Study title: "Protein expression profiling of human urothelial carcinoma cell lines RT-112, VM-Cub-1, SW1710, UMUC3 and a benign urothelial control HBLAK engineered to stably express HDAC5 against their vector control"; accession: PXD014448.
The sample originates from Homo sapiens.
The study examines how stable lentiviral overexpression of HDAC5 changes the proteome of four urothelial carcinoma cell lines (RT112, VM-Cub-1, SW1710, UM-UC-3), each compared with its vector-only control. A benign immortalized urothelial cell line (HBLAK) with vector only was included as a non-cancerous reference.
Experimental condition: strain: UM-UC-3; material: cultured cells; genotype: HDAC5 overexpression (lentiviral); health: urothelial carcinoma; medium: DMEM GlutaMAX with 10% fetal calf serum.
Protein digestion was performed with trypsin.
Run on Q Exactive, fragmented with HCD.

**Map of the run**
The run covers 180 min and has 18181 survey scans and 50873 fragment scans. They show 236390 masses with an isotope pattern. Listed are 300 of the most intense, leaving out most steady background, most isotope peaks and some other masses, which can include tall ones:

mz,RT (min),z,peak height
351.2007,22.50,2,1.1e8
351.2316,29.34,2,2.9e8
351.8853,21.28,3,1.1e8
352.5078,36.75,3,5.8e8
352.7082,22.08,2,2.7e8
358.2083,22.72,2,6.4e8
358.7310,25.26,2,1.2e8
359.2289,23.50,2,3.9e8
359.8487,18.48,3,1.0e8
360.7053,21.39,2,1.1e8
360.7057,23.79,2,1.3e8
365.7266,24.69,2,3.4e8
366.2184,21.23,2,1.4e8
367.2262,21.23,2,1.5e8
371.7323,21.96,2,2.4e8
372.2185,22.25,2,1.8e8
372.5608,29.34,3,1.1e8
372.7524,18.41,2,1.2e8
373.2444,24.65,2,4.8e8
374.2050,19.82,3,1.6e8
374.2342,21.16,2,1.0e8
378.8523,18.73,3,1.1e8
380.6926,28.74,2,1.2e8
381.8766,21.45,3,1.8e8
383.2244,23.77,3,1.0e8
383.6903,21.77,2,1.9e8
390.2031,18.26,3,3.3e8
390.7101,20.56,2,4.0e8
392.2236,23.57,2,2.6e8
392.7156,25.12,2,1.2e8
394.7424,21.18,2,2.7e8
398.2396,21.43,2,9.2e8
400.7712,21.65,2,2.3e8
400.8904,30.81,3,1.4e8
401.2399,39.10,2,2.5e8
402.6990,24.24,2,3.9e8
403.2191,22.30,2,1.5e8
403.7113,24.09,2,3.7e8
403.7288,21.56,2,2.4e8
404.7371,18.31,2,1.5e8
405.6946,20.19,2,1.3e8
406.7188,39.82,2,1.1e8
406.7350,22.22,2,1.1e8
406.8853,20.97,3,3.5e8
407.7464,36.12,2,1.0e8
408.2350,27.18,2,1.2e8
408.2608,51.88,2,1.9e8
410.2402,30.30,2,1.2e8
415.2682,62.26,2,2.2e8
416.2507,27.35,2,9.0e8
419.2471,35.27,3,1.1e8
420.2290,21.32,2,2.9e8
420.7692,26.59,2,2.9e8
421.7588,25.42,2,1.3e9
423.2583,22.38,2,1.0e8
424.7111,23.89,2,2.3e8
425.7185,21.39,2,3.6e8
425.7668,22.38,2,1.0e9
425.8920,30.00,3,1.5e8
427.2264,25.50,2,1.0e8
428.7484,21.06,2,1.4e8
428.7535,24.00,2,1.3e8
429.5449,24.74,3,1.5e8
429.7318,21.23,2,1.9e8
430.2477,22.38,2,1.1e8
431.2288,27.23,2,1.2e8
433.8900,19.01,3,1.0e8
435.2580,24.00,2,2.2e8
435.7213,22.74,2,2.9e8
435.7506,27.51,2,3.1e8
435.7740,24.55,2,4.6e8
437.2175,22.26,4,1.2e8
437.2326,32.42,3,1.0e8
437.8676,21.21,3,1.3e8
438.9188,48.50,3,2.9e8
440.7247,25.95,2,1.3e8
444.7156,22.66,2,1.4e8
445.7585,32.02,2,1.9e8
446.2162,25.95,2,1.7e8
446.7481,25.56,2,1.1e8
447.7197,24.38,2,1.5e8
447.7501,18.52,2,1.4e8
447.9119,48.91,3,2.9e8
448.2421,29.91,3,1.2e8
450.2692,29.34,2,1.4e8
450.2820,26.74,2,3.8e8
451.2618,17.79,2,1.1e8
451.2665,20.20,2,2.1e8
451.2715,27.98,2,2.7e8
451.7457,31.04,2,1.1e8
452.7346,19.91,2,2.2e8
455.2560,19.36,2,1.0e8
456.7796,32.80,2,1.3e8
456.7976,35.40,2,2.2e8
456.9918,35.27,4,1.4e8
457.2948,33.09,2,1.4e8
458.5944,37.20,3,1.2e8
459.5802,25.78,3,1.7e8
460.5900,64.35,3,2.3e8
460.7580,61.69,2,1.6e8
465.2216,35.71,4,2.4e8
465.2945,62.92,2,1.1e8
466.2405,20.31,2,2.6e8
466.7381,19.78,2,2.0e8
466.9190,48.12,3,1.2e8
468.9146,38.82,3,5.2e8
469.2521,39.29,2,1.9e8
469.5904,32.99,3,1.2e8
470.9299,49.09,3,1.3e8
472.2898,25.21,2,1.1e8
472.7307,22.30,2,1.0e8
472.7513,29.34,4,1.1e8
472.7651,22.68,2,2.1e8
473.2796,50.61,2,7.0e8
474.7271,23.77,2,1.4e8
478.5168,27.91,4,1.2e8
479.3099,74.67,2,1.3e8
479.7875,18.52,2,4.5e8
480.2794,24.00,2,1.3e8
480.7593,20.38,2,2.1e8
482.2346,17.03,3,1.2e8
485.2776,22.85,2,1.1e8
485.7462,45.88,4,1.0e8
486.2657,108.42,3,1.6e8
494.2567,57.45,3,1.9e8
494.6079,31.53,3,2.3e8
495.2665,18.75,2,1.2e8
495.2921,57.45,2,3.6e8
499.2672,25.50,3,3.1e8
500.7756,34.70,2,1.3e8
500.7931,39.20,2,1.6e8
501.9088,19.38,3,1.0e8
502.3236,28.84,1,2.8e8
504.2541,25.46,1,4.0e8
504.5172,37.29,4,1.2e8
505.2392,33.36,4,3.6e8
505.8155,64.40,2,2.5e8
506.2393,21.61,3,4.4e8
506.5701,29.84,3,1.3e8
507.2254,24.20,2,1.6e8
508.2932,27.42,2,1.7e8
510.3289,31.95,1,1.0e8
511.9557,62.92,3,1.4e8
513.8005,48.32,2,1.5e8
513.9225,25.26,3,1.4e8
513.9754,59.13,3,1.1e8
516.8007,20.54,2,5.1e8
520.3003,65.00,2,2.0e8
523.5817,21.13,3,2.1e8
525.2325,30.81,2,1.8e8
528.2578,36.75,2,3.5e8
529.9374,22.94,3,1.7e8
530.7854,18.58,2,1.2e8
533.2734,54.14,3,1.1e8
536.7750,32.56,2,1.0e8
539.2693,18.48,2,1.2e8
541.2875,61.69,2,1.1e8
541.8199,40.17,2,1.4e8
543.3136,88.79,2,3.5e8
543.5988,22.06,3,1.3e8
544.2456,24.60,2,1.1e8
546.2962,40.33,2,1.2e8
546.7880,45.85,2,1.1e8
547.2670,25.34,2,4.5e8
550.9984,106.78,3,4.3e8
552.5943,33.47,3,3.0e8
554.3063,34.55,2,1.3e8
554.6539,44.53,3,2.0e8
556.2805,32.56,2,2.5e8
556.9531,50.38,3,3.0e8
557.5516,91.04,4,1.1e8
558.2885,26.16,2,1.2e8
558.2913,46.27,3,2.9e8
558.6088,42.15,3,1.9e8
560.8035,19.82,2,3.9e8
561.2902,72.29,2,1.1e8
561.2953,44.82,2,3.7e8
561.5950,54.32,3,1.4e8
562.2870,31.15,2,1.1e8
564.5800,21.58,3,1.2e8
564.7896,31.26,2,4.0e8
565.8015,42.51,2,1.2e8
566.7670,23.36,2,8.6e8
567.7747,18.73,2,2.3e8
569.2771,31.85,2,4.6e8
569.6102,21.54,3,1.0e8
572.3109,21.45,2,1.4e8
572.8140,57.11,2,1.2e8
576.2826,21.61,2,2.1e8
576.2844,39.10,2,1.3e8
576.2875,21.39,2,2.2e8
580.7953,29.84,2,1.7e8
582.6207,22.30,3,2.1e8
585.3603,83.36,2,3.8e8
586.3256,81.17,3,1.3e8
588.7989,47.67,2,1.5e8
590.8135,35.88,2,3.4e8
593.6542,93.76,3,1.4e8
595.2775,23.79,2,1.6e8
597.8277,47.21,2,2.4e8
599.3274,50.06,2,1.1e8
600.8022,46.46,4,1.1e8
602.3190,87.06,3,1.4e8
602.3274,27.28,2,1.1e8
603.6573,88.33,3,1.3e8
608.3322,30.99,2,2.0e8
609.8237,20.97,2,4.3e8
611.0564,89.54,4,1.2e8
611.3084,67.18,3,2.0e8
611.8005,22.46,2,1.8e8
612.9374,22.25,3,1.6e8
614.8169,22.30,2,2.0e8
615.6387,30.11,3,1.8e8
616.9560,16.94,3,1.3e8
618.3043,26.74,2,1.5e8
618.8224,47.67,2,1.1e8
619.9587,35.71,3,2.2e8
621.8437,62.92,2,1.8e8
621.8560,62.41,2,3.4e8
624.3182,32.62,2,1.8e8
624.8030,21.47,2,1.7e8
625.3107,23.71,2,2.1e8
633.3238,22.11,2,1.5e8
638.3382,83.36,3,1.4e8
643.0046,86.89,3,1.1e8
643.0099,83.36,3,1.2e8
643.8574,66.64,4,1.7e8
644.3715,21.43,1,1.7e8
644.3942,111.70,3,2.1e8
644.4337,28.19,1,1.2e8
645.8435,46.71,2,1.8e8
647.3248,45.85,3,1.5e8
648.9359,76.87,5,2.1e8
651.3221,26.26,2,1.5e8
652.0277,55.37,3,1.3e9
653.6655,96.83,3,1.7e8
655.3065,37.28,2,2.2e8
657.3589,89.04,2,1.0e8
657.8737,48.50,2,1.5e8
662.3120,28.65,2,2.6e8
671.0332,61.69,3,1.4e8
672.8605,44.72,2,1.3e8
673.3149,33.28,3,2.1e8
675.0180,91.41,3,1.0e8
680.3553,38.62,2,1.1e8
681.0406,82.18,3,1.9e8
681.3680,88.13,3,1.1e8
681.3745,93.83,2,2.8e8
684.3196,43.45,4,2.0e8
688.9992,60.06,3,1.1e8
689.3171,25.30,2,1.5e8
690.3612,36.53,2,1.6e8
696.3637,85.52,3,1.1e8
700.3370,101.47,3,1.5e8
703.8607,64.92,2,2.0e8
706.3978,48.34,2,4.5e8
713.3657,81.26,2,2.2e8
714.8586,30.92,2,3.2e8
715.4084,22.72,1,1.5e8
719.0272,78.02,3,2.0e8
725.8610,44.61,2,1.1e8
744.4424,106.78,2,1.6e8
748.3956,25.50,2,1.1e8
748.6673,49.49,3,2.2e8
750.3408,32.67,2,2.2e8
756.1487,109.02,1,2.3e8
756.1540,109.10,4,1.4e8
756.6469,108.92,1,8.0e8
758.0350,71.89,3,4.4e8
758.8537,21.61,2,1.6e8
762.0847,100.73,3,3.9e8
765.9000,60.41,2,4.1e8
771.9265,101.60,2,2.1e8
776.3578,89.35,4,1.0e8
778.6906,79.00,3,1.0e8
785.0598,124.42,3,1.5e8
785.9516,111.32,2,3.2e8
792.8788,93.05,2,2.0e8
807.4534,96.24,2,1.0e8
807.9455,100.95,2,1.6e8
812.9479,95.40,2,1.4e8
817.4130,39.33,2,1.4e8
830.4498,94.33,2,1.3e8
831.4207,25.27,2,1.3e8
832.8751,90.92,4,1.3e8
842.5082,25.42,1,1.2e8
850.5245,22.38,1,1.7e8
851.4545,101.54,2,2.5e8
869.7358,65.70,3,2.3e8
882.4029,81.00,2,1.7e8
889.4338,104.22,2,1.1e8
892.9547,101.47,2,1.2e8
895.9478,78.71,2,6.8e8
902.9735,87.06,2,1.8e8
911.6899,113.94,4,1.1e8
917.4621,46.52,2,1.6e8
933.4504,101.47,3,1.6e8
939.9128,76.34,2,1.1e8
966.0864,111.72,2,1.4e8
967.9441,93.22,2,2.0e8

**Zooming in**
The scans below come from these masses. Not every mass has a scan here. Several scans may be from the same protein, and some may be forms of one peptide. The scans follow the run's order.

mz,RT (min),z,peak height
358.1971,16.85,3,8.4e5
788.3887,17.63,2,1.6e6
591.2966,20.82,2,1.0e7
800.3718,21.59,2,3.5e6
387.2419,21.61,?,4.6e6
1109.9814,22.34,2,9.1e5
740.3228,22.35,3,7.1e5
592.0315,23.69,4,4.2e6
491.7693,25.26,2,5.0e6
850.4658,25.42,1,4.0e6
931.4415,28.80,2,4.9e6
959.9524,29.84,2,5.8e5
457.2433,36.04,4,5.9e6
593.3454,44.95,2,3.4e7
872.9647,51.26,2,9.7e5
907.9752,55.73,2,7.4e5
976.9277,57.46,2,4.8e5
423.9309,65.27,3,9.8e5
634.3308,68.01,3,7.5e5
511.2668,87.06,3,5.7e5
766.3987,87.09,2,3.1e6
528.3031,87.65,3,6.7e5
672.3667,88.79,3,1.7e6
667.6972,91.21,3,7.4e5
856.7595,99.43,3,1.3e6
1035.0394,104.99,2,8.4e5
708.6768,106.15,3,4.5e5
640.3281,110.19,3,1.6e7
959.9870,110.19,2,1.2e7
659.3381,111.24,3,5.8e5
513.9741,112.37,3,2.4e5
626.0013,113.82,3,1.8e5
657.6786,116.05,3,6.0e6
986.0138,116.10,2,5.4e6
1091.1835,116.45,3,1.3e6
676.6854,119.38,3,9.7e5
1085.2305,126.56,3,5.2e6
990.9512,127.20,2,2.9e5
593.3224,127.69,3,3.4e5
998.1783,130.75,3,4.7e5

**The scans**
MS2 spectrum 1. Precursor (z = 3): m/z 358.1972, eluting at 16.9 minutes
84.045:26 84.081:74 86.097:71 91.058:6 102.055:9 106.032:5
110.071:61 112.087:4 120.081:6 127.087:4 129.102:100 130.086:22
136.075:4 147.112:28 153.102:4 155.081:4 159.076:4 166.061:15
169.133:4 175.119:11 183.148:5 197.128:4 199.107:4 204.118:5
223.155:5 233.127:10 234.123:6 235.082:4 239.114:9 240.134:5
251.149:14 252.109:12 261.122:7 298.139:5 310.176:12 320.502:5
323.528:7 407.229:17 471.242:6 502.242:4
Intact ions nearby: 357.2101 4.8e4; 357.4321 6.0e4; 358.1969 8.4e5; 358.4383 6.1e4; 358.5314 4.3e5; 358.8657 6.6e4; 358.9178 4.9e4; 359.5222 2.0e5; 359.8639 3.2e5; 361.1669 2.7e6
Identified fragments: no assignments
Peptide: unidentified

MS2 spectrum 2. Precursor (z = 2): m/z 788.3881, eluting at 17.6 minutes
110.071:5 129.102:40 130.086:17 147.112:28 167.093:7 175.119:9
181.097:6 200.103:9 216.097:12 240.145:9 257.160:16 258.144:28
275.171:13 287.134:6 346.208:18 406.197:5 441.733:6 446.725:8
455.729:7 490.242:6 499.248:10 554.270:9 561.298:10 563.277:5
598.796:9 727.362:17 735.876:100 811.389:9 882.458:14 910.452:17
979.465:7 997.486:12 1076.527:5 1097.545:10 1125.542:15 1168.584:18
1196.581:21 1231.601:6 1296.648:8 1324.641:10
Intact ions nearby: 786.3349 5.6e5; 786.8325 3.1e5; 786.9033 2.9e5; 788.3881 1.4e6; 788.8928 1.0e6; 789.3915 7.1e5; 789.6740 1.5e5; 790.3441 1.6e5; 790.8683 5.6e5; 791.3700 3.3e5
Identified fragments: {"129.102": "y1-H2O", "130.086": "y1-NH3", "147.112": "y1", "257.160": "y2-H2O", "258.144": "y2-NH3", "275.171": "y2", "287.134": "int SQA", "346.208": "y3", "499.248": "b4", "561.298": "y5", "1231.601": "y12"}
Peptide: (+57.02)-MRPGVAC(+57.02)SVSQAQK
Confidence: less likely
Alternatives: none close
Source protein: Large ribosomal subunit protein uL6 (RPL9, P32969), if the peptide is right

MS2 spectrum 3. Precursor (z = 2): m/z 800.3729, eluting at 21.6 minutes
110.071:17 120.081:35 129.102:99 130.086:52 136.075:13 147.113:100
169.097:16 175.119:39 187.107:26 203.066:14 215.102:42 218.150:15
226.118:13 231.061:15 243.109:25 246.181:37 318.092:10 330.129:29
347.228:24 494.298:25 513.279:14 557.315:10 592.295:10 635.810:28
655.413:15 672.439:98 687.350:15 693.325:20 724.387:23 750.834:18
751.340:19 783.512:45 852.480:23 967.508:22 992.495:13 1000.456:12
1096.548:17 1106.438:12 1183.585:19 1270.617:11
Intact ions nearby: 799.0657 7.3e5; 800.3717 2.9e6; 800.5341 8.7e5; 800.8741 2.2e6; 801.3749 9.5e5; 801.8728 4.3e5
Identified fragments: {"120.081": "imm(F)", "129.102": "y1-H2O", "130.086": "y1-NH3", "147.113": "y1", "187.107": "a2", "203.066": "int DS", "215.102": "b2", "231.061": "int DD", "246.181": "y2", "318.092": "int DDS", "330.129": "b3", "347.228": "y3", "494.298": "y4", "592.295": "y10(2+)", "635.810": "y11(2+)", "693.325": "y12(2+)", "724.387": "y6", "750.834": "y13(2+)", "751.340": "y13(2+)+i", "852.480": "y7", "967.508": "y8", "1096.548": "y9", "1106.438": "b10", "1183.585": "y10", "1270.617": "y11"}
Peptide: VDDSSEDKTEFTVK
Confidence: almost certain
Alternatives: none close
Source protein: Alanine--tRNA ligase, cytoplasmic (AARS1, P49588)

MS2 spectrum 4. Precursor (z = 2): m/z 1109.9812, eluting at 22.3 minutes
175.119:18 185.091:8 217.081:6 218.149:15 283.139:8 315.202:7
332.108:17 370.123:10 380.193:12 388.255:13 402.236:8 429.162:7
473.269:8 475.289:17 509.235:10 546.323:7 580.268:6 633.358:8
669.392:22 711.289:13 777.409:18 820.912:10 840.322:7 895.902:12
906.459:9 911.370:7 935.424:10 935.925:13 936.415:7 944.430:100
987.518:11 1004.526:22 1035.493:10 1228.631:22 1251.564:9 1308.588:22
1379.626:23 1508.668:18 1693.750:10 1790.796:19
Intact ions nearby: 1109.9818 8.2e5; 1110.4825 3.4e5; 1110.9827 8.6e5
Identified fragments: {"217.081": "b2", "218.149": "y2", "283.139": "int PGQ", "332.108": "b3", "380.193": "int PPGQ", "388.255": "y4", "429.162": "b4", "475.289": "y5", "509.235": "int PPGQE", "546.323": "y6", "580.268": "int PPGQEA", "633.358": "y7", "711.289": "b7", "777.409": "y9", "895.902": "y19(2+)", "906.459": "y10", "911.370": "b9", "935.424": "y20-H2O(2+)", "935.925": "y20-NH3(2+)", "944.430": "y20(2+)", "1035.493": "y11", "1251.564": "y13", "1308.588": "y14", "1379.626": "y15", "1508.668": "y16", "1693.750": "y18", "1790.796": "y19"}
Peptide: SEDPPGQEAGSEEEGSSASGLAK
Confidence: almost certain
Alternatives: none close
Source protein: Clustered mitochondria protein homolog (CLUH, O75153)

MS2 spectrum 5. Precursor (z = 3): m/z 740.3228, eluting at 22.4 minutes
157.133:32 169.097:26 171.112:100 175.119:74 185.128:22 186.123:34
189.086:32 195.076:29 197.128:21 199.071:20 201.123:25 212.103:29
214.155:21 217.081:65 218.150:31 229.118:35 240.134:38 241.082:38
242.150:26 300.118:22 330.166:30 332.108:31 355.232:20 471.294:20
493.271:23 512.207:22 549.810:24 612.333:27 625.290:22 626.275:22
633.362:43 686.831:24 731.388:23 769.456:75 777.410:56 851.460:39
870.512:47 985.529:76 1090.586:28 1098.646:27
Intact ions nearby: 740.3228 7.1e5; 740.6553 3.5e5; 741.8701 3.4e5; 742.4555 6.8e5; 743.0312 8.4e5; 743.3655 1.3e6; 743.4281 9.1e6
The same neutral mass as scan 4, in a different charge state and at about the same time. Shared peaks include scan 4's b2, b3, y2, y7 and y9.
Identified fragments: {"189.086": "a2", "199.071": "b2-H2O", "201.123": "y2-NH3", "217.081": "b2", "218.150": "y2", "242.150": "int GLA", "332.108": "b3", "633.362": "y7", "777.410": "y9"}
Peptide: SEDPPGQEAGSEEEGSSASGLAK
Confidence: about even
Alternatives: none close
Source protein: Clustered mitochondria protein homolog (CLUH, O75153), if the peptide is right

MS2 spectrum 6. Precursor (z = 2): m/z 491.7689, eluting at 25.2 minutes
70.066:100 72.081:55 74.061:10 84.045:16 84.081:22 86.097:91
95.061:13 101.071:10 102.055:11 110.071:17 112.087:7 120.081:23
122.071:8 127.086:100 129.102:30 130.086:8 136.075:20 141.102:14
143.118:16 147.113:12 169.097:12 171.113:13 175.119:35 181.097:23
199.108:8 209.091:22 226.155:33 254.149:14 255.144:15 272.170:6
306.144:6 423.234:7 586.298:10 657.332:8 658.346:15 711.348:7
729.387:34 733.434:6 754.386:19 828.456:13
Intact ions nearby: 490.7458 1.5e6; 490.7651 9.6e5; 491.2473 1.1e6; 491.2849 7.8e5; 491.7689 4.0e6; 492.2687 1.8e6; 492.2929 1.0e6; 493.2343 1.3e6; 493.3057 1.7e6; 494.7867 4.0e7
Identified fragments: {"70.066": "imm(P)", "72.081": "imm(V)", "84.045": "imm(E-H2O)", "86.097": "imm(L/I)", "102.055": "imm(E)", "112.087": "imm(R-NH3)", "127.086": "a1", "143.118": "int VA-CO", "171.113": "int VA", "175.119": "y1", "226.155": "a2", "254.149": "b2", "255.144": "y2-NH3", "272.170": "y2", "658.346": "y6", "729.387": "y7", "828.456": "y8"}
Peptide: (+57.02)-PVAGSELPR
Confidence: highly likely
Alternatives: none close
Source protein: Thymidylate synthase (TYMS, P04818)

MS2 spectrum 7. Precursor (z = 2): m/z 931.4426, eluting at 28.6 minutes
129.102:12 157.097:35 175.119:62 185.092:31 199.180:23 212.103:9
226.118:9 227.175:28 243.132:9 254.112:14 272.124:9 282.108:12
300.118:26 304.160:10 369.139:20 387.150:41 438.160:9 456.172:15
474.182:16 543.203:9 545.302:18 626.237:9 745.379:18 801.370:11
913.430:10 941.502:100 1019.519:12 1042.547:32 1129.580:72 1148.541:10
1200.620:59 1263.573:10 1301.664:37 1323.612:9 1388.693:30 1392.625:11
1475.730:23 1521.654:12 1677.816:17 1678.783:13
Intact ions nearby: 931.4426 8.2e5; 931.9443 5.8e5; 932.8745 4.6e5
Identified fragments: {"157.097": "a2", "175.119": "y1", "185.092": "b2", "243.132": "int IE", "254.112": "b3-H2O", "272.124": "b3", "282.108": "int PSD-H2O", "300.118": "int PSD", "304.160": "y2", "369.139": "b4-H2O", "387.150": "b4", "456.172": "b5-H2O", "474.182": "b5", "543.203": "b6-H2O", "545.302": "y4", "745.379": "y6", "941.502": "y8", "1042.547": "y9", "1129.580": "y10", "1200.620": "y11", "1301.664": "y12", "1388.693": "y13", "1475.730": "y14"}
Peptide: SPSDSSTASTPVAEQIER
Confidence: almost certain
Alternatives: none close
Source protein: Drebrin (DBN1, Q16643)

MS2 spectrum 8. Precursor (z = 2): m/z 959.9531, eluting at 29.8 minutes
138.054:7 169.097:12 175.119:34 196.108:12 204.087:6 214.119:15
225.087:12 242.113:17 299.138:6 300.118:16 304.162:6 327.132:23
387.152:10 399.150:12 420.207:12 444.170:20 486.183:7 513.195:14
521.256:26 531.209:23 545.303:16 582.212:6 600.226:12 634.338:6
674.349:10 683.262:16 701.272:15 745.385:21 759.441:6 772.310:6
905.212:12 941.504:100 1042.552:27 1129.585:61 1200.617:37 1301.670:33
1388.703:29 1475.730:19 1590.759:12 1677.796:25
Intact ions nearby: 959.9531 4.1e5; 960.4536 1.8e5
Relative to scan 7, this peptide measures about 57.02 Da heavier. The peaks in common include scan 7's y6, y8, y9, y10, y11, y12, y13 and y14. Moved by the same mass: scan 7's b2 to 242.113, b4 to 444.170, b5 to 531.209.
Identified fragments: {"175.119": "y1", "214.119": "a2", "242.113": "b2", "300.118": "int PSD", "304.162": "y2", "387.152": "int PSDS", "444.170": "b4", "513.195": "b5-H2O", "531.209": "b5", "545.303": "y4", "600.226": "b6-H2O", "674.349": "y5", "701.272": "b7-H2O", "745.385": "y6", "772.310": "b8-H2O", "941.504": "y8", "1042.552": "y9", "1129.585": "y10", "1200.617": "y11", "1301.670": "y12", "1388.703": "y13", "1475.730": "y14", "1590.759": "y15", "1677.796": "y16"}
Peptide: (+57.02)-SPSDSSTASTPVAEQIER
Confidence: about even
Alternatives: none close
Source protein: Drebrin (DBN1, Q16643), if the peptide is right

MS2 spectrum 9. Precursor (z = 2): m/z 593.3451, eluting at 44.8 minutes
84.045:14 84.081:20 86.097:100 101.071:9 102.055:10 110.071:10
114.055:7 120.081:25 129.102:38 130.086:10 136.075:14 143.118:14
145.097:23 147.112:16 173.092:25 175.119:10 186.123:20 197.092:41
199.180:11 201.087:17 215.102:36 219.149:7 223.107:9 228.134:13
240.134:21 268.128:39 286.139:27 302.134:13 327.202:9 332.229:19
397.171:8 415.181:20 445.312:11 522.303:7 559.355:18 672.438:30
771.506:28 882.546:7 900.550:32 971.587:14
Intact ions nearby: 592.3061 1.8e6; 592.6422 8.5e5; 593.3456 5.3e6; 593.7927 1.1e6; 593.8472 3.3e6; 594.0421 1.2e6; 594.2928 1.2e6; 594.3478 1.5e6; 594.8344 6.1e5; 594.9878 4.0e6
Identified fragments: {"84.045": "imm(E-H2O)", "84.081": "imm(K-NH3)", "86.097": "imm(L/I)", "102.055": "imm(E)", "114.055": "b1", "129.102": "y1-H2O", "130.086": "y1-NH3", "145.097": "int TA-CO", "147.112": "y1", "173.092": "int TA", "186.123": "int GK", "197.092": "b2-H2O", "201.087": "int AE", "215.102": "b2", "228.134": "int LN", "268.128": "b3-H2O", "286.139": "b3", "302.134": "int TAE", "327.202": "int VLN", "332.229": "y3", "397.171": "b4-H2O", "415.181": "b4", "445.312": "y4", "559.355": "y5", "672.438": "y6", "771.506": "y7", "882.546": "y8-H2O", "900.550": "y8", "971.587": "y9"}
Peptide: (+42.01)-ATAEVLNIGKK
Confidence: almost certain
Alternatives: none close
Source protein: Bifunctional phosphoribosylaminoimidazole carboxylase/phosphoribosylaminoimidazole succinocarboxamide synthetase (PAICS, P22234)

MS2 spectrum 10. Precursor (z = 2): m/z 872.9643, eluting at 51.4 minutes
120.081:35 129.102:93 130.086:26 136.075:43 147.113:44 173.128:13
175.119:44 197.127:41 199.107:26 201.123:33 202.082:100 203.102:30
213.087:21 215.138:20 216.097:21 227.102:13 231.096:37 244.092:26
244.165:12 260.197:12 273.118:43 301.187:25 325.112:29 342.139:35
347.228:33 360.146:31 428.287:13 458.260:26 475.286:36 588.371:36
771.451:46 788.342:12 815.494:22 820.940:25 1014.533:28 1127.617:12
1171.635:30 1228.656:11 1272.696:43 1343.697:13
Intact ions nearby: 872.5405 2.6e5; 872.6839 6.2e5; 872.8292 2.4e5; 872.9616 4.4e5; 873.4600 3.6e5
Identified fragments: {"129.102": "y1-H2O", "130.086": "y1-NH3", "147.113": "y1", "173.128": "int SL-CO", "197.127": "int LT-H2O", "201.123": "int SL", "202.082": "b2", "215.138": "int LT", "216.097": "int TN", "260.197": "y2", "273.118": "b3", "342.139": "b4-H2O", "347.228": "y3", "360.146": "b4", "458.260": "y4-NH3", "475.286": "y4", "588.371": "y5", "815.494": "y7", "820.940": "y15-NH3(2+)", "1171.635": "y10", "1272.696": "y11"}
Peptide: SNASLTNNQNLIQSLK
Confidence: almost certain
Alternatives: none close
Source protein: Nucleoprotein TPR (TPR, P12270)

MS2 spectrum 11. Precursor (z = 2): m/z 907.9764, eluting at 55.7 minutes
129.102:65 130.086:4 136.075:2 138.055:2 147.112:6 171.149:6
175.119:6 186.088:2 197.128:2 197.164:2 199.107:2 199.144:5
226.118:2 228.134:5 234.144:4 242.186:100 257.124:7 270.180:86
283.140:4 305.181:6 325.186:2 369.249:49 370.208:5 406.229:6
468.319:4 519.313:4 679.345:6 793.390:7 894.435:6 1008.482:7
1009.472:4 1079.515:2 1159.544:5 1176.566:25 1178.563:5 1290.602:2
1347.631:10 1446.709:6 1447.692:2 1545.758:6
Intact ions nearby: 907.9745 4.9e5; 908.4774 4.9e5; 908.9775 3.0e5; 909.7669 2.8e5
Identified fragments: {"129.102": "a1", "130.086": "y1-NH3", "147.112": "y1", "171.149": "int VV-CO", "186.088": "int AN", "199.144": "int VV", "234.144": "y2", "242.186": "a2", "270.180": "b2", "283.140": "int NPA", "305.181": "y3", "369.249": "b3", "370.208": "int VVGN", "406.229": "y4", "468.319": "b4", "519.313": "y5", "679.345": "y6", "793.390": "y7", "894.435": "y8", "1008.482": "y9", "1079.515": "y10", "1159.544": "y11-NH3", "1176.566": "y11", "1290.602": "y12", "1347.631": "y13", "1446.709": "y14", "1545.758": "y15"}
Peptide: (+57.02)-VIVVGNPANTNC(+57.02)LTASK
Confidence: more likely than not
Alternatives: none close
Source protein: Malate dehydrogenase, cytoplasmic (MDH1, P40925), if the peptide is right

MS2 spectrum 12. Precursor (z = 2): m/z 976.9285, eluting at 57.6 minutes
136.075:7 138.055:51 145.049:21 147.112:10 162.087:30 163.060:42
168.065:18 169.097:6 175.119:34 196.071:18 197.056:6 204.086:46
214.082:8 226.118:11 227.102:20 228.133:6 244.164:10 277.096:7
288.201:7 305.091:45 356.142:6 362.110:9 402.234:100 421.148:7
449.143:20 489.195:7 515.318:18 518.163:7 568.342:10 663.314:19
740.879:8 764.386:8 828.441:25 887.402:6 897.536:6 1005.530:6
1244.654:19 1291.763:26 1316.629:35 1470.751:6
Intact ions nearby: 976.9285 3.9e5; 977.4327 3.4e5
Identified fragments: {"147.112": "y1", "277.096": "a2", "305.091": "b2", "362.110": "b3", "402.234": "y4", "421.148": "a4", "449.143": "b4", "489.195": "int PDEF", "515.318": "y5", "518.163": "b5-H2O", "828.441": "y8", "1316.629": "y12"}
Peptide: (+57.02)-SC(+57.02)GSSTPDEFPTDIPGTK
Confidence: about even
Alternatives: none close
Source protein: Eukaryotic translation initiation factor 2 subunit 3 (EIF2S3, P41091), if the peptide is right

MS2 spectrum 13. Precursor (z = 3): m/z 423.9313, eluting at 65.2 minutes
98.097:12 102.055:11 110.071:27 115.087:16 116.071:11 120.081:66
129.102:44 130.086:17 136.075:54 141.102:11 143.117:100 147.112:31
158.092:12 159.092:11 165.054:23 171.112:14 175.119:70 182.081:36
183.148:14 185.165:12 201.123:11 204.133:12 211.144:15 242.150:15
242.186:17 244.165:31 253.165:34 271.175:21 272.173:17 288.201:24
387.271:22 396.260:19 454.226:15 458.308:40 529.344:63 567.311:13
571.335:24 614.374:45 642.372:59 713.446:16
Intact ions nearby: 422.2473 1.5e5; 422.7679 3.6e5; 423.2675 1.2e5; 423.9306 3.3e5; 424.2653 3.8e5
Identified fragments: {"158.092": "y1-NH3", "175.119": "y1", "242.150": "int AVA", "387.271": "y3", "458.308": "y4", "529.344": "y5", "571.335": "b5", "642.372": "b6"}
Peptide: ALLC(+57.02)LAVAALVR
Confidence: highly likely
Alternatives: none close
Source protein: Protein disulfide-isomerase (P4HB, P07237)

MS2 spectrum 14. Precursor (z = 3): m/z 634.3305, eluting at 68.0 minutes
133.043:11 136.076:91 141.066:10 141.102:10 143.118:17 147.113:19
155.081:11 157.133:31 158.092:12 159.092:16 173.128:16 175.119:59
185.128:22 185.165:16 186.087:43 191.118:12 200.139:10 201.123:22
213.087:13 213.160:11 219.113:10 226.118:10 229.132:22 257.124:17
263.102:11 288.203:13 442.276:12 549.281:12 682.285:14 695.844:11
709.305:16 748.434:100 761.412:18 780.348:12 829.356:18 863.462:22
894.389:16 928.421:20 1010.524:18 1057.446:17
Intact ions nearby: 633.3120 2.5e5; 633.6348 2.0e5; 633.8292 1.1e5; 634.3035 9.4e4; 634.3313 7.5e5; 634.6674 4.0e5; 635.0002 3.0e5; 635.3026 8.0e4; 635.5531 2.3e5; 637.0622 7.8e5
Identified fragments: {"147.113": "y1", "200.139": "y2-H2O", "201.123": "y2-NH3", "682.285": "b7", "761.412": "y7", "829.356": "b8", "928.421": "b9"}
Peptide: (+57.02)-NSSHAGAFVIVTEEAIAK
Confidence: less likely
Alternatives: NSSH(+57.02)AGAFVIVTEEAIAK, less likely
Source protein: Alanine--tRNA ligase, cytoplasmic (AARS1, P49588), if the peptide is right

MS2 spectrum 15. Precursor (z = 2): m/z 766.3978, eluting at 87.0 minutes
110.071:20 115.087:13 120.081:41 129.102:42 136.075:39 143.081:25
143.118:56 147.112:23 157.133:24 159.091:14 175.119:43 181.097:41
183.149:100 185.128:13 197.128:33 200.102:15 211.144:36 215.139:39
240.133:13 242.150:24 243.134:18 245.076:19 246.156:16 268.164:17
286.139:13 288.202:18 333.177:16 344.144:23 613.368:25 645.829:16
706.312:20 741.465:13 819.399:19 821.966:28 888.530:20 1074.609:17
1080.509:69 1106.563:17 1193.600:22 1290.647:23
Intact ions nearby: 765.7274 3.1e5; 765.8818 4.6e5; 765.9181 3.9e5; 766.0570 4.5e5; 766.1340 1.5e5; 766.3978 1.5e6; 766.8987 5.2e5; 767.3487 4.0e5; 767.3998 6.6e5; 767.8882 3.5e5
Identified fragments: {"115.087": "a2", "120.081": "imm(F)", "129.102": "y1-H2O", "143.081": "b2", "147.112": "y1", "242.150": "b3", "268.164": "int AVP", "286.139": "int VAD", "333.177": "y3", "645.829": "y12(2+)", "706.312": "y6", "819.399": "y7", "1080.509": "y10", "1193.600": "y11", "1290.647": "y12"}
Peptide: AAVPLGGFLC(+57.02)NVADK
Confidence: almost certain
Alternatives: none close
Source protein: FAST kinase domain-containing protein 5, mitochondrial (FASTKD5, Q7L8L6)

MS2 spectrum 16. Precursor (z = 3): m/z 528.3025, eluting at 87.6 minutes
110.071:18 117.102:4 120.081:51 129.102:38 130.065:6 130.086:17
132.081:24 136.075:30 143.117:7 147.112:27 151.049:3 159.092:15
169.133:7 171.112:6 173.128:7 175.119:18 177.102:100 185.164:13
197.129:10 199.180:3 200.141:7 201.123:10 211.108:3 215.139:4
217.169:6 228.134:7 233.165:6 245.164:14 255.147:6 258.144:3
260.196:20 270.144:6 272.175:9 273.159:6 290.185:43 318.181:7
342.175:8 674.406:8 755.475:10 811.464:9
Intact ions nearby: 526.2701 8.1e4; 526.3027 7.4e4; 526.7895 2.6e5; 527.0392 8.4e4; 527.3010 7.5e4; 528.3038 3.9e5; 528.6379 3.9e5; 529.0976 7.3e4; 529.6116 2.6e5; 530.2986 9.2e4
Identified fragments: {"110.071": "imm(H)", "120.081": "imm(F)", "129.102": "y1-H2O", "130.086": "y1-NH3", "147.112": "y1", "177.102": "a1", "197.129": "int TL-H2O", "200.141": "int VQ-CO", "215.139": "int TL", "228.134": "int VQ", "260.196": "y2", "290.185": "a2", "318.181": "b2", "342.175": "int VQN", "674.406": "y6", "811.464": "y7"}
Peptide: (+57.02)-FLVQNIHTLAELK
Confidence: about even
Alternatives: none close
Source protein: Ribosome biogenesis protein BRX1 homolog (BRIX1, Q8TDN6), if the peptide is right

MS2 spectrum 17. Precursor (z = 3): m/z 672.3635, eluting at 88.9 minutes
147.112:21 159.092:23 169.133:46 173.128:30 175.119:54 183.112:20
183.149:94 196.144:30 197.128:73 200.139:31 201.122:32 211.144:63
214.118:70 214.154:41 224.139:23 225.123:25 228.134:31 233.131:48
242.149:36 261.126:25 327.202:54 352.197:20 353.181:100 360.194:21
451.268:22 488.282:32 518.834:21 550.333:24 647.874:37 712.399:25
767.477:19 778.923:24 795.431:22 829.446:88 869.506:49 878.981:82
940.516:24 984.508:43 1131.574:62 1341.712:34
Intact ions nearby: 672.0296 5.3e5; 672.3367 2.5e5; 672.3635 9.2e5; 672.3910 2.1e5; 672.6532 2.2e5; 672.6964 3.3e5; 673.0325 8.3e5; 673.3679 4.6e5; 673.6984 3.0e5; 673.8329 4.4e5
Identified fragments: {"175.119": "y1", "353.181": "y5(2+)", "518.834": "b10(2+)", "712.399": "b14(2+)", "767.477": "b8", "829.446": "y14(2+)", "878.981": "y15(2+)"}
Peptide: LGSVSLIPLRGSENEMRR with an M+1 precursor
Confidence: more likely than not
Alternatives: none close
Source protein: Arf-GAP with Rho-GAP domain, ANK repeat and PH domain-containing protein 1 (ARAP1, Q96P48), if the peptide is right

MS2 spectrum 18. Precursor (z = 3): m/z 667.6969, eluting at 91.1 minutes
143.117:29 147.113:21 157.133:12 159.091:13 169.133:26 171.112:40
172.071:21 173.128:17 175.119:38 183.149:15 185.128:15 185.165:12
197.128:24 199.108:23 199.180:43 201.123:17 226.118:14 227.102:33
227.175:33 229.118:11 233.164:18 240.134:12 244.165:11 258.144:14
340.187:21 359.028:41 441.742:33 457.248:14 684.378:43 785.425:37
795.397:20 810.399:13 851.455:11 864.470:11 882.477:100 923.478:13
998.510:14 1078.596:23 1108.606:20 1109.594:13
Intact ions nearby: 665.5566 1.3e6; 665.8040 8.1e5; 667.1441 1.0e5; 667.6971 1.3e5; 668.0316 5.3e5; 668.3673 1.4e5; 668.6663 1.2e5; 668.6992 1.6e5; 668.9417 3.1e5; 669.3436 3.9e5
Identified fragments: {"143.117": "a2", "169.133": "int PV-CO", "171.112": "b2", "175.119": "y1", "197.128": "int PV", "199.108": "int PT", "226.118": "int GPA", "227.102": "int PE", "240.134": "int AAP", "340.187": "int PEL", "441.742": "y10(2+)", "684.378": "y8", "785.425": "y9", "810.399": "b9", "864.470": "y10-H2O", "882.477": "y10", "923.478": "b10", "1078.596": "y12"}
Peptide: GIVN(+0.98)GAAPELPVPTGGPAVGAR
Confidence: more likely than not
Alternatives: none close
Source protein: V-type proton ATPase subunit B, brain isoform (ATP6V1B2, P21281), if the peptide is right

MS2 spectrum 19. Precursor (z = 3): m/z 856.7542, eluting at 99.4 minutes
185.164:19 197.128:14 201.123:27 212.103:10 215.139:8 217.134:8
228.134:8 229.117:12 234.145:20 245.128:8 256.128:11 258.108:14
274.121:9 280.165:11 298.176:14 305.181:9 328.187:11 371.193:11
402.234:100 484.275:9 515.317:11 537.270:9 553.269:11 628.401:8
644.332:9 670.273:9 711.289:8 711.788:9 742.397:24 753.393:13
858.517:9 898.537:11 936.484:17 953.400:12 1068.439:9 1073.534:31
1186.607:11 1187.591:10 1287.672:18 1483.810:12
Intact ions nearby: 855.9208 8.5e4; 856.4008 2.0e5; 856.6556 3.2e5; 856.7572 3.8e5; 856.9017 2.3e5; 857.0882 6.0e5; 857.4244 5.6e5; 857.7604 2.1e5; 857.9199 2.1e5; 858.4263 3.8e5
Identified fragments: {"212.103": "int GPG", "234.145": "y2", "256.128": "int PAS", "305.181": "y3", "371.193": "int IQE", "402.234": "y4", "484.275": "int IQEI", "515.317": "y5", "628.401": "y6", "742.397": "y14-NH3(2+)", "953.400": "b9", "1068.439": "b10", "1483.810": "y14-NH3"}
Peptide: N(+0.98)GPGFHNDIDSNSTIQEILIPASK
Confidence: more likely than not
Alternatives: NGPGFHN(+0.98)DIDSNSTIQEILIPASK, less likely
Source protein: Far upstream element-binding protein 3 (FUBP3, Q96I24), if the peptide is right

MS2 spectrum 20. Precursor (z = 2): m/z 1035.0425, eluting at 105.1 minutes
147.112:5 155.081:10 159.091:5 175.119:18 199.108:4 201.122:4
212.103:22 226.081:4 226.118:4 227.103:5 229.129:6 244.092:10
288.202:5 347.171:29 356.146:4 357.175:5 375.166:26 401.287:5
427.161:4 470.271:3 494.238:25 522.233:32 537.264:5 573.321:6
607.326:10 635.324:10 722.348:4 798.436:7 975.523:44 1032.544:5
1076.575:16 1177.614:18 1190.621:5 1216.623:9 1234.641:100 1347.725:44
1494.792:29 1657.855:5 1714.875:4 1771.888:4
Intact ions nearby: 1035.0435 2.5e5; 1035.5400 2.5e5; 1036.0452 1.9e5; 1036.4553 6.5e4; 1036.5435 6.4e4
Identified fragments: {"155.081": "int PG", "175.119": "y1", "199.108": "int TP", "201.122": "b2", "212.103": "int PN", "288.202": "y2", "357.175": "int GTTP", "375.166": "int PGGY", "401.287": "y3", "522.233": "int PGGYF", "722.348": "b7", "975.523": "y8", "1076.575": "y9", "1177.614": "y10", "1216.623": "y11-H2O", "1234.641": "y11", "1347.725": "y12", "1494.792": "y13", "1657.855": "y14", "1714.875": "y15", "1771.888": "y16"}
Peptide: LSPGGYFIGTTPNSFELIR
Confidence: almost certain
Alternatives: none close
Source protein: mRNA cap guanine-N(7) methyltransferase (RNMT, O43148)

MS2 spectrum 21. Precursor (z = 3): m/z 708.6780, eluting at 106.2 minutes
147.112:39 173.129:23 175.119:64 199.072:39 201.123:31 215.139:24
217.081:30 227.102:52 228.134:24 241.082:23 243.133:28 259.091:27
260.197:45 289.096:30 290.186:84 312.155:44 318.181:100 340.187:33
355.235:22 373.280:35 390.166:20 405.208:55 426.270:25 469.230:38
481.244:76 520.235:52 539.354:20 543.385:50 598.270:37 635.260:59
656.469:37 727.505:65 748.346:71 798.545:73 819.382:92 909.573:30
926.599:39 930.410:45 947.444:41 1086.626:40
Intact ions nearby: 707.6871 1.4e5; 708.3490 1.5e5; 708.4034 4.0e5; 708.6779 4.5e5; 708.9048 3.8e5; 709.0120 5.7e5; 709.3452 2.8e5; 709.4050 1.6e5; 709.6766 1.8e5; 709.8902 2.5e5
Identified fragments: {"175.119": "y1", "199.072": "int DT-H2O", "215.139": "int EI-CO", "217.081": "int DT", "227.102": "int PE", "228.134": "int VQ", "241.082": "int EE-H2O", "243.133": "int EI", "259.091": "int EE", "290.186": "a2", "318.181": "b2", "340.187": "int PEI", "390.166": "int YPE", "405.208": "y3", "469.230": "int PEIE", "481.244": "b3", "520.235": "y4", "598.270": "int PEIEE", "635.260": "y5", "748.346": "y6", "819.382": "y7", "930.410": "y8-NH3", "947.444": "y8"}
Peptide: (+57.02)-IFYPEIEEVQALDDTER
Confidence: more likely than not
Alternatives: none close
Source protein: Deoxyuridine 5'-triphosphate nucleotidohydrolase, mitochondrial (DUT, P33316), if the peptide is right

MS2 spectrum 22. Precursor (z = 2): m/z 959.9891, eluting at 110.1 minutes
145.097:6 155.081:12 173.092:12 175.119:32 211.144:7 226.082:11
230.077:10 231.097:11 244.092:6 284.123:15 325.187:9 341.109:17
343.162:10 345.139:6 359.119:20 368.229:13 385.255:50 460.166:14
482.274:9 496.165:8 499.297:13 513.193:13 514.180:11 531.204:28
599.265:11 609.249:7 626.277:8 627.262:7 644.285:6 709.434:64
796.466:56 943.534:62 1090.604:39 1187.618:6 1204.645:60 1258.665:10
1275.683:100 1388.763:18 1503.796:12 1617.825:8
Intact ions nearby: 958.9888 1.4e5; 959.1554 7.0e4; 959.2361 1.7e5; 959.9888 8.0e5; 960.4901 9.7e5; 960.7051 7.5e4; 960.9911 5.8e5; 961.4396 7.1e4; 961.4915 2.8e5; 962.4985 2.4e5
Identified fragments: {"145.097": "a2", "155.081": "b2-H2O", "173.092": "b2", "175.119": "y1", "211.144": "int PL", "226.082": "int EN-H2O", "230.077": "int ND", "231.097": "int TE", "244.092": "int EN", "284.123": "b3-H2O", "325.187": "int PLN", "341.109": "int END-H2O", "343.162": "int NDI", "345.139": "int TEN", "359.119": "int END", "368.229": "y3-NH3", "385.255": "y3", "460.166": "int TEND", "482.274": "y4-NH3", "499.297": "y4", "513.193": "b5-H2O", "514.180": "b5-NH3", "531.204": "b5", "626.277": "b6-H2O", "627.262": "b6-NH3", "644.285": "b6", "709.434": "y6", "796.466": "y7", "943.534": "y8", "1090.604": "y9", "1187.618": "y10-NH3", "1204.645": "y10", "1258.665": "y11-NH3", "1275.683": "y11", "1388.763": "y12", "1503.796": "y13", "1617.825": "y14"}
Peptide: ATENDIANFFSPLNPIR
Confidence: almost certain
Alternatives: none close
Source protein: Heterogeneous nuclear ribonucleoprotein H3 (HNRNPH3, P31942)

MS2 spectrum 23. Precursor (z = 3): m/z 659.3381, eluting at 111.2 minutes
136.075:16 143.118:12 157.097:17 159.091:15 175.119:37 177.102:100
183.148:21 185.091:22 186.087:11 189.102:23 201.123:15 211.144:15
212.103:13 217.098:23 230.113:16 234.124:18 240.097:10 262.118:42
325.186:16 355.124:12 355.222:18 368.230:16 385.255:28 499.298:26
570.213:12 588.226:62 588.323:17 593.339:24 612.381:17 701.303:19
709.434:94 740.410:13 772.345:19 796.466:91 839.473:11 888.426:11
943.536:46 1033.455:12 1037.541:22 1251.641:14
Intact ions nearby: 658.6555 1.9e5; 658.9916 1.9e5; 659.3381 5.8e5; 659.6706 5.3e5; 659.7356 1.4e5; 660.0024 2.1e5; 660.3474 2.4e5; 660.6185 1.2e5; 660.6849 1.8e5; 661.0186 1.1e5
Against scan 22, the neutral mass is about 57.03 Da heavier. Recurring here: scan 22's y1, y3, y4, y6, y7 and y8. Shifted by that mass: scan 22's b2 to 230.113, b5 to 588.226, b6 to 701.303.
Identified fragments: {"157.097": "int SP-CO", "175.119": "y1", "183.148": "int PL-CO", "185.091": "int SP", "186.087": "int AN", "211.144": "int PL", "212.103": "b2-H2O", "230.113": "b2", "234.124": "int NF-CO", "262.118": "int NF", "325.186": "int PLN", "355.222": "y6(2+)", "368.230": "y3-NH3", "385.255": "y3", "499.298": "y4", "570.213": "b5-H2O", "588.226": "b5", "612.381": "y5", "701.303": "b6", "709.434": "y6", "772.345": "b7", "796.466": "y7", "943.536": "y8", "1033.455": "b9"}
Peptide: (+57.02)-ATENDIANFFSPLNPIR
Confidence: more likely than not
Alternatives: none close
Source protein: Heterogeneous nuclear ribonucleoprotein H3 (HNRNPH3, P31942), if the peptide is right

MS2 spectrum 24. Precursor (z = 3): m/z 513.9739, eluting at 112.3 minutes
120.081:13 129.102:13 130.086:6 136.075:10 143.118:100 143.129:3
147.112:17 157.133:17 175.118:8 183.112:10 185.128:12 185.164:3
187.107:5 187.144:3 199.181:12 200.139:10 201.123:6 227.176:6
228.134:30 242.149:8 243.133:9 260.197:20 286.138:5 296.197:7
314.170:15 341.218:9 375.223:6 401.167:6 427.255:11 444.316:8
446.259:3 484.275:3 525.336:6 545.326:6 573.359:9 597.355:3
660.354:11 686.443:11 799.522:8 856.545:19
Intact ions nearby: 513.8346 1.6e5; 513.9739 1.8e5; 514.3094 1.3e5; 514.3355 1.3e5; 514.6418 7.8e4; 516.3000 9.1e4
Identified fragments: {"129.102": "y1-H2O", "130.086": "y1-NH3", "147.112": "y1", "157.133": "a2", "185.128": "b2", "260.197": "y2", "286.138": "int DVA", "341.218": "int IQV", "375.223": "y3", "401.167": "int DVAD", "446.259": "y4", "525.336": "b5", "545.326": "y5", "660.354": "y6"}
Peptide: ALIQVLELDVADIK
Confidence: almost certain
Alternatives: none close
Source protein: TELO2-interacting protein 1 homolog (TTI1, O43156)

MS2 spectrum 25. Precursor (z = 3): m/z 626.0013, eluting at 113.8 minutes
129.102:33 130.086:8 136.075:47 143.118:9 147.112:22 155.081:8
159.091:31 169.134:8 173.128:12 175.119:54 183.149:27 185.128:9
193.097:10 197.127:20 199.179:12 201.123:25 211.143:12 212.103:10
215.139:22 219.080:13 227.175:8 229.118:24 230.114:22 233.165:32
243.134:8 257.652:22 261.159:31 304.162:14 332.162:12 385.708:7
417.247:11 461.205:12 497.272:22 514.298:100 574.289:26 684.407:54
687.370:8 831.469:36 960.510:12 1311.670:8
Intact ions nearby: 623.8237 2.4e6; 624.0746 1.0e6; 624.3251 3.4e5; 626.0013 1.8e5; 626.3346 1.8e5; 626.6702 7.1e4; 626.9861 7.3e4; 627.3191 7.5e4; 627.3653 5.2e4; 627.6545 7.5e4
Identified fragments: {"155.081": "b2-CH4SO", "175.119": "y1", "183.149": "int IP-CO", "185.128": "int AL", "197.127": "int LT-H2O", "199.179": "int LL-CO", "211.143": "int IP", "212.103": "int TQ-H2O", "215.139": "int LT", "219.080": "b2", "227.175": "int LL", "230.114": "int TQ", "243.134": "int LE", "257.652": "y4(2+)", "304.162": "y2", "332.162": "b3", "417.247": "y3", "461.205": "b4", "497.272": "y4-NH3", "514.298": "y4", "574.289": "b5", "684.407": "y6", "687.370": "b6", "831.469": "y7", "960.510": "y8"}
Peptide: M(+15.99)ALELLTQEFGIPIER
Confidence: almost certain
Alternatives: none close
Source protein: Alanine--tRNA ligase, cytoplasmic (AARS1, P49588)

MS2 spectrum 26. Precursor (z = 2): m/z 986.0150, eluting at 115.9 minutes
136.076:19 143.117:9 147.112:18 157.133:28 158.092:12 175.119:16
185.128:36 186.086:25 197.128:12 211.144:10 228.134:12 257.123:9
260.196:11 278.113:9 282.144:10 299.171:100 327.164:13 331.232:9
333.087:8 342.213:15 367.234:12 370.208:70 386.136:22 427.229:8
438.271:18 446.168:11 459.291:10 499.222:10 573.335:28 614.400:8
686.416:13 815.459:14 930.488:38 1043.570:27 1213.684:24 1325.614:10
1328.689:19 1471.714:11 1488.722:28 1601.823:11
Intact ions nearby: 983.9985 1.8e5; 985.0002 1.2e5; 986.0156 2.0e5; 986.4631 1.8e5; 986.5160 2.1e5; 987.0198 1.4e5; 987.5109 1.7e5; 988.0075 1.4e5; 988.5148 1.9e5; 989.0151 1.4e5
Identified fragments: {"147.112": "y1", "157.133": "a2", "158.092": "int NA-CO", "185.128": "b2", "186.086": "int NA", "228.134": "int LN", "260.196": "y2", "282.144": "b3-NH3", "299.171": "b3", "331.232": "y3", "333.087": "int C(+57.02)DG", "342.213": "a4", "370.208": "b4", "427.229": "int LNQA", "446.168": "int LC(+57.02)DG", "459.291": "y4", "573.335": "y5", "686.416": "y6", "815.459": "y7", "930.488": "y8", "1043.570": "y9", "1213.684": "y11", "1328.689": "y12", "1471.714": "y13-NH3", "1488.722": "y13", "1601.823": "y14"}
Peptide: ALNALC(+57.02)DGLIDELNQALK
Confidence: almost certain
Alternatives: none close
Source protein: Enoyl-CoA hydratase, mitochondrial (ECHS1, P30084)

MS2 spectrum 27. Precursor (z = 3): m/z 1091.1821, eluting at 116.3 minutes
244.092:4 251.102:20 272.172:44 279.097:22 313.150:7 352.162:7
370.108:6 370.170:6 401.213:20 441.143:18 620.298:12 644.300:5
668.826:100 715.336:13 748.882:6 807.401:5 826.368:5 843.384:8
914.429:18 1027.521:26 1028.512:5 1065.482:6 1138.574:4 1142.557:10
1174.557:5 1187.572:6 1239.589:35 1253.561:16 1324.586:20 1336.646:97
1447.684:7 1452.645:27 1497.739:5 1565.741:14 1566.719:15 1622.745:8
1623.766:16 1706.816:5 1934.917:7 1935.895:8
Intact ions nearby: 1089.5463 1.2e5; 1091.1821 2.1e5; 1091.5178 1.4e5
Identified fragments: {"244.092": "int QD", "251.102": "a2", "272.172": "y2", "279.097": "b2", "313.150": "int PSQ", "370.170": "int GPSQ", "401.213": "y3", "620.298": "y11(2+)", "644.300": "y5", "668.826": "y12(2+)", "715.336": "y6", "826.368": "y7-NH3", "843.384": "y7", "914.429": "y8", "1027.521": "y9", "1142.557": "y10", "1239.589": "y11", "1253.561": "b10", "1324.586": "b11", "1336.646": "y12", "1447.684": "y13-NH3", "1452.645": "b12", "1565.741": "b13", "1622.745": "b14", "1934.917": "b17"}
Peptide: DYLGDFIEHYAQLGPSQPPDLAQAQDEPR with an M+1 precursor
Confidence: highly likely
Alternatives: none close
Source protein: Transcriptional activator protein Pur-alpha (PURA, Q00577)

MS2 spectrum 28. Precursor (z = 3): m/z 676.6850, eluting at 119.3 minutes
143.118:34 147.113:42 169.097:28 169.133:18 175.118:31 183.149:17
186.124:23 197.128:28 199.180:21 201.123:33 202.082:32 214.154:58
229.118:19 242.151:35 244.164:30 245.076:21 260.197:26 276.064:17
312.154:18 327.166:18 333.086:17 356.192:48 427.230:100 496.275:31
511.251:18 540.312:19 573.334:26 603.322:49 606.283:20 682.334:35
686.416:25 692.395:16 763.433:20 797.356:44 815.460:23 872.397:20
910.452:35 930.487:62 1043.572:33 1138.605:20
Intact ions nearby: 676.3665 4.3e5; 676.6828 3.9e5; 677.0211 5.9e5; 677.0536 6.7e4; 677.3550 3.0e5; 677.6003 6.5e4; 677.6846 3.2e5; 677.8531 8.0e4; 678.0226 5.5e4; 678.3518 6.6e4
Against scan 26, the neutral mass is about 57.02 Da heavier. Recurring here: scan 26's y1, y2, y5, y6, y7, y8 and y9. Moved by the same mass: that scan's b2 to 242.151, b3 to 356.192, b4 to 427.230.
Identified fragments: {"147.113": "y1", "201.123": "int ID-CO", "214.154": "a2", "229.118": "int ID", "242.151": "b2", "245.076": "int DE", "260.197": "y2", "276.064": "int C(+57.02)D", "333.086": "int C(+57.02)DG", "356.192": "b3", "427.230": "b4", "540.312": "b5", "573.334": "y5", "682.334": "b6-H2O", "686.416": "y6", "797.356": "b7-H2O", "815.460": "y7", "872.397": "b8", "930.487": "y8", "1043.572": "y9"}
Peptide: (+57.02)-ALNALC(+57.02)DGLIDELNQALK
Confidence: more likely than not
Alternatives: none close
Source protein: Enoyl-CoA hydratase, mitochondrial (ECHS1, P30084), if the peptide is right

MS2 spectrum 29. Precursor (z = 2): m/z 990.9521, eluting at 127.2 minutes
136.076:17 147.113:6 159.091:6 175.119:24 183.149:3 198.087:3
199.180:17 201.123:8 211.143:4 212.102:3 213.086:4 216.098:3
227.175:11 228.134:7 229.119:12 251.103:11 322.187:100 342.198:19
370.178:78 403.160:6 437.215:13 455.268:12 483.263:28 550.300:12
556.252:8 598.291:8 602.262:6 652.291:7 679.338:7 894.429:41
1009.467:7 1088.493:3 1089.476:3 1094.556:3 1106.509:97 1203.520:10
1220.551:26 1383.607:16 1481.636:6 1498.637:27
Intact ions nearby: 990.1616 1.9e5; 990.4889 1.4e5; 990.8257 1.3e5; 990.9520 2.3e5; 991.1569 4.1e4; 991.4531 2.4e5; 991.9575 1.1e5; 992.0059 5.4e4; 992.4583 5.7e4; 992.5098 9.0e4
Identified fragments: {"136.076": "imm(Y)", "175.119": "y1", "198.087": "int SQ-H2O", "199.180": "int LL-CO", "201.123": "int ID-CO", "212.102": "int NP", "213.086": "int PD", "216.098": "int SQ", "227.175": "int LL", "229.119": "int ID", "322.187": "y2", "370.178": "b3", "437.215": "y3", "455.268": "a4", "483.263": "b4", "550.300": "y4", "598.291": "b5", "602.262": "y10-NH3(2+)", "679.338": "y5", "894.429": "y7", "1088.493": "y9-H2O", "1089.476": "y9-NH3", "1106.509": "y9", "1203.520": "y10-NH3", "1220.551": "y10", "1383.607": "y11", "1498.637": "y12"}
Peptide: C(+39.99)LLIDYNPDSQELDFR
Confidence: more likely than not
Alternatives: none close
Source protein: Suppressor of SWI4 1 homolog (PPAN, Q9NQ55), if the peptide is right

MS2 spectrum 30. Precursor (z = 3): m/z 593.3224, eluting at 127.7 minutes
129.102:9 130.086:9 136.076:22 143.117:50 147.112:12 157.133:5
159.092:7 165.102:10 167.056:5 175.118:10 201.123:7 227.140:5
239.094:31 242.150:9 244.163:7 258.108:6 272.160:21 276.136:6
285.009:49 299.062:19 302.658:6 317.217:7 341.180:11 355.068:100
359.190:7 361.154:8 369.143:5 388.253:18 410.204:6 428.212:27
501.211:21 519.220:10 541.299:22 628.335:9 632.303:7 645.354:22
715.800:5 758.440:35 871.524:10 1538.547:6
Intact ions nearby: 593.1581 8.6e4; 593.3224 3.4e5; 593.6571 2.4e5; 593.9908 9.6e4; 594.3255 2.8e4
Identified fragments: {"129.102": "y1-H2O", "130.086": "y1-NH3", "143.117": "a1", "147.112": "y1", "242.150": "int QL", "244.163": "a2", "258.108": "int QE", "272.160": "b2", "276.136": "int FQ", "317.217": "y3", "341.180": "b3-H2O", "359.190": "b3", "361.154": "int SC(+57.02)I", "388.253": "y4", "501.211": "b4-H2O", "519.220": "b4", "628.335": "y6-NH3", "632.303": "b5", "645.354": "y6", "758.440": "y7", "871.524": "y8"}
Peptide: (+57.02)-ITSC(+57.02)IFQLLQEAGIK
Confidence: more likely than not
Alternatives: none close
Source protein: Bifunctional phosphoribosylaminoimidazole carboxylase/phosphoribosylaminoimidazole succinocarboxamide synthetase (PAICS, P22234), if the peptide is right

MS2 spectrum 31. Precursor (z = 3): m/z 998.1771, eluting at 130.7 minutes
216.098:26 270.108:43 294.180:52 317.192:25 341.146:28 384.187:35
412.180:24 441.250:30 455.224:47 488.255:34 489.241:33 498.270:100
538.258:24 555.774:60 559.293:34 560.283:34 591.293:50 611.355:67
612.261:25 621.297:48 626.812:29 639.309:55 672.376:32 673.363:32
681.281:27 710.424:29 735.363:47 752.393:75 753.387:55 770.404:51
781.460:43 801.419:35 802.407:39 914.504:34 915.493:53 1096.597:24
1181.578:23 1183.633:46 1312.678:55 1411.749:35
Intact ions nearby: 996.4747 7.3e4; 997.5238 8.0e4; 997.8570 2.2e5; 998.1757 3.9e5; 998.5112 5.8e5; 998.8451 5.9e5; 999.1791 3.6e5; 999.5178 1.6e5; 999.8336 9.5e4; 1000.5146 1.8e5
Identified fragments: {"216.098": "b2", "270.108": "int PDG", "294.180": "y2", "341.146": "int PDGA", "384.187": "b4", "412.180": "int PDGAA", "441.250": "y3", "455.224": "b5", "498.270": "y4", "538.258": "b6-H2O", "611.355": "y5", "639.309": "b7-H2O", "710.424": "y6", "752.393": "b8-H2O", "770.404": "b8", "781.460": "y7", "1096.597": "y10", "1181.578": "b13", "1183.633": "y11", "1312.678": "y12", "1411.749": "y13"}
Peptide: (+57.02)-TGPAATTLPDGAAAESLVESSEVAVIGFFK
Confidence: about even
Alternatives: none close
Source protein: Protein disulfide-isomerase (P4HB, P07237), if the peptide is right

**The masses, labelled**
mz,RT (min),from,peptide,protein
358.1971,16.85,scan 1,unlabelled,-
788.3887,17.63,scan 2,(+57.02)-MRPGVAC(+57.02)SVSQAQK (only a guess),"RPL9, if the peptide is right"
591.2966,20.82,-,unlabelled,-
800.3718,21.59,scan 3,VDDSSEDKTEFTVK,AARS1
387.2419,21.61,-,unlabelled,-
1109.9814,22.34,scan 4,SEDPPGQEAGSEEEGSSASGLAK,CLUH
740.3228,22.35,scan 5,SEDPPGQEAGSEEEGSSASGLAK (uncertain),"CLUH, if the peptide is right"
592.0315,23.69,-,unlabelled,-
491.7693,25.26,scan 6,(+57.02)-PVAGSELPR,TYMS
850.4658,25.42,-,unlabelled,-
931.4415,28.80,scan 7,SPSDSSTASTPVAEQIER,DBN1
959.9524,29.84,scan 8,(+57.02)-SPSDSSTASTPVAEQIER (uncertain),"DBN1, if the peptide is right"
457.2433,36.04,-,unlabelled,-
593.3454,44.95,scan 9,(+42.01)-ATAEVLNIGKK,PAICS
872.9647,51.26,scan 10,SNASLTNNQNLIQSLK,TPR
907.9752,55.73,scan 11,(+57.02)-VIVVGNPANTNC(+57.02)LTASK (uncertain),"MDH1, if the peptide is right"
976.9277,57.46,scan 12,(+57.02)-SC(+57.02)GSSTPDEFPTDIPGTK (only a guess),"EIF2S3, if the peptide is right"
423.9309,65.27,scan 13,ALLC(+57.02)LAVAALVR,P4HB
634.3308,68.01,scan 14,(+57.02)-NSSHAGAFVIVTEEAIAK (only a guess),"AARS1, if the peptide is right"
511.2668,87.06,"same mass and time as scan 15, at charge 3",AAVPLGGFLC(+57.02)NVADK,FASTKD5
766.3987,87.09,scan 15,AAVPLGGFLC(+57.02)NVADK,FASTKD5
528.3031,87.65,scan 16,(+57.02)-FLVQNIHTLAELK (only a guess),"BRIX1, if the peptide is right"
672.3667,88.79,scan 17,LGSVSLIPLRGSENEMRR with an M+1 precursor (uncertain),"ARAP1, if the peptide is right"
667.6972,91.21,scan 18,GIVN(+0.98)GAAPELPVPTGGPAVGAR (uncertain),"ATP6V1B2, if the peptide is right"
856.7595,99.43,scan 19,N(+0.98)GPGFHNDIDSNSTIQEILIPASK (uncertain),"FUBP3, if the peptide is right"
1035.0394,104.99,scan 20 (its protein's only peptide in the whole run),LSPGGYFIGTTPNSFELIR,RNMT (rests on one peptide)
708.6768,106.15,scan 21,(+57.02)-IFYPEIEEVQALDDTER (uncertain),"DUT, if the peptide is right"
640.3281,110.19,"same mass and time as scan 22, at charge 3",ATENDIANFFSPLNPIR,HNRNPH3
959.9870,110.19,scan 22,ATENDIANFFSPLNPIR,HNRNPH3
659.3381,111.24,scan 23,(+57.02)-ATENDIANFFSPLNPIR (uncertain),"HNRNPH3, if the peptide is right"
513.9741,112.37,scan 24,ALIQVLELDVADIK,TTI1
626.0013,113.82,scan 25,M(+15.99)ALELLTQEFGIPIER,AARS1
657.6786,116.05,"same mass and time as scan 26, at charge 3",ALNALC(+57.02)DGLIDELNQALK,ECHS1
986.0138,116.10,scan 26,ALNALC(+57.02)DGLIDELNQALK,ECHS1
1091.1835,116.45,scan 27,DYLGDFIEHYAQLGPSQPPDLAQAQDEPR with an M+1 precursor,PURA
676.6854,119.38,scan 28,(+57.02)-ALNALC(+57.02)DGLIDELNQALK (uncertain),"ECHS1, if the peptide is right"
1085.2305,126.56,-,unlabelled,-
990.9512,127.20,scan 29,C(+39.99)LLIDYNPDSQELDFR (uncertain),"PPAN, if the peptide is right"
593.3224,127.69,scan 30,(+57.02)-ITSC(+57.02)IFQLLQEAGIK (uncertain),"PAICS, if the peptide is right"
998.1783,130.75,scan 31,(+57.02)-TGPAATTLPDGAAAESLVESSEVAVIGFFK (uncertain),"P4HB, if the peptide is right"

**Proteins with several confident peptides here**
- Scans 3 and 25: 2 peptides of Alanine--tRNA ligase, cytoplasmic (AARS1, P49588). These scans cover residues 117-132 and 551-564 of its 968 residues. Scan 14 may belong here too.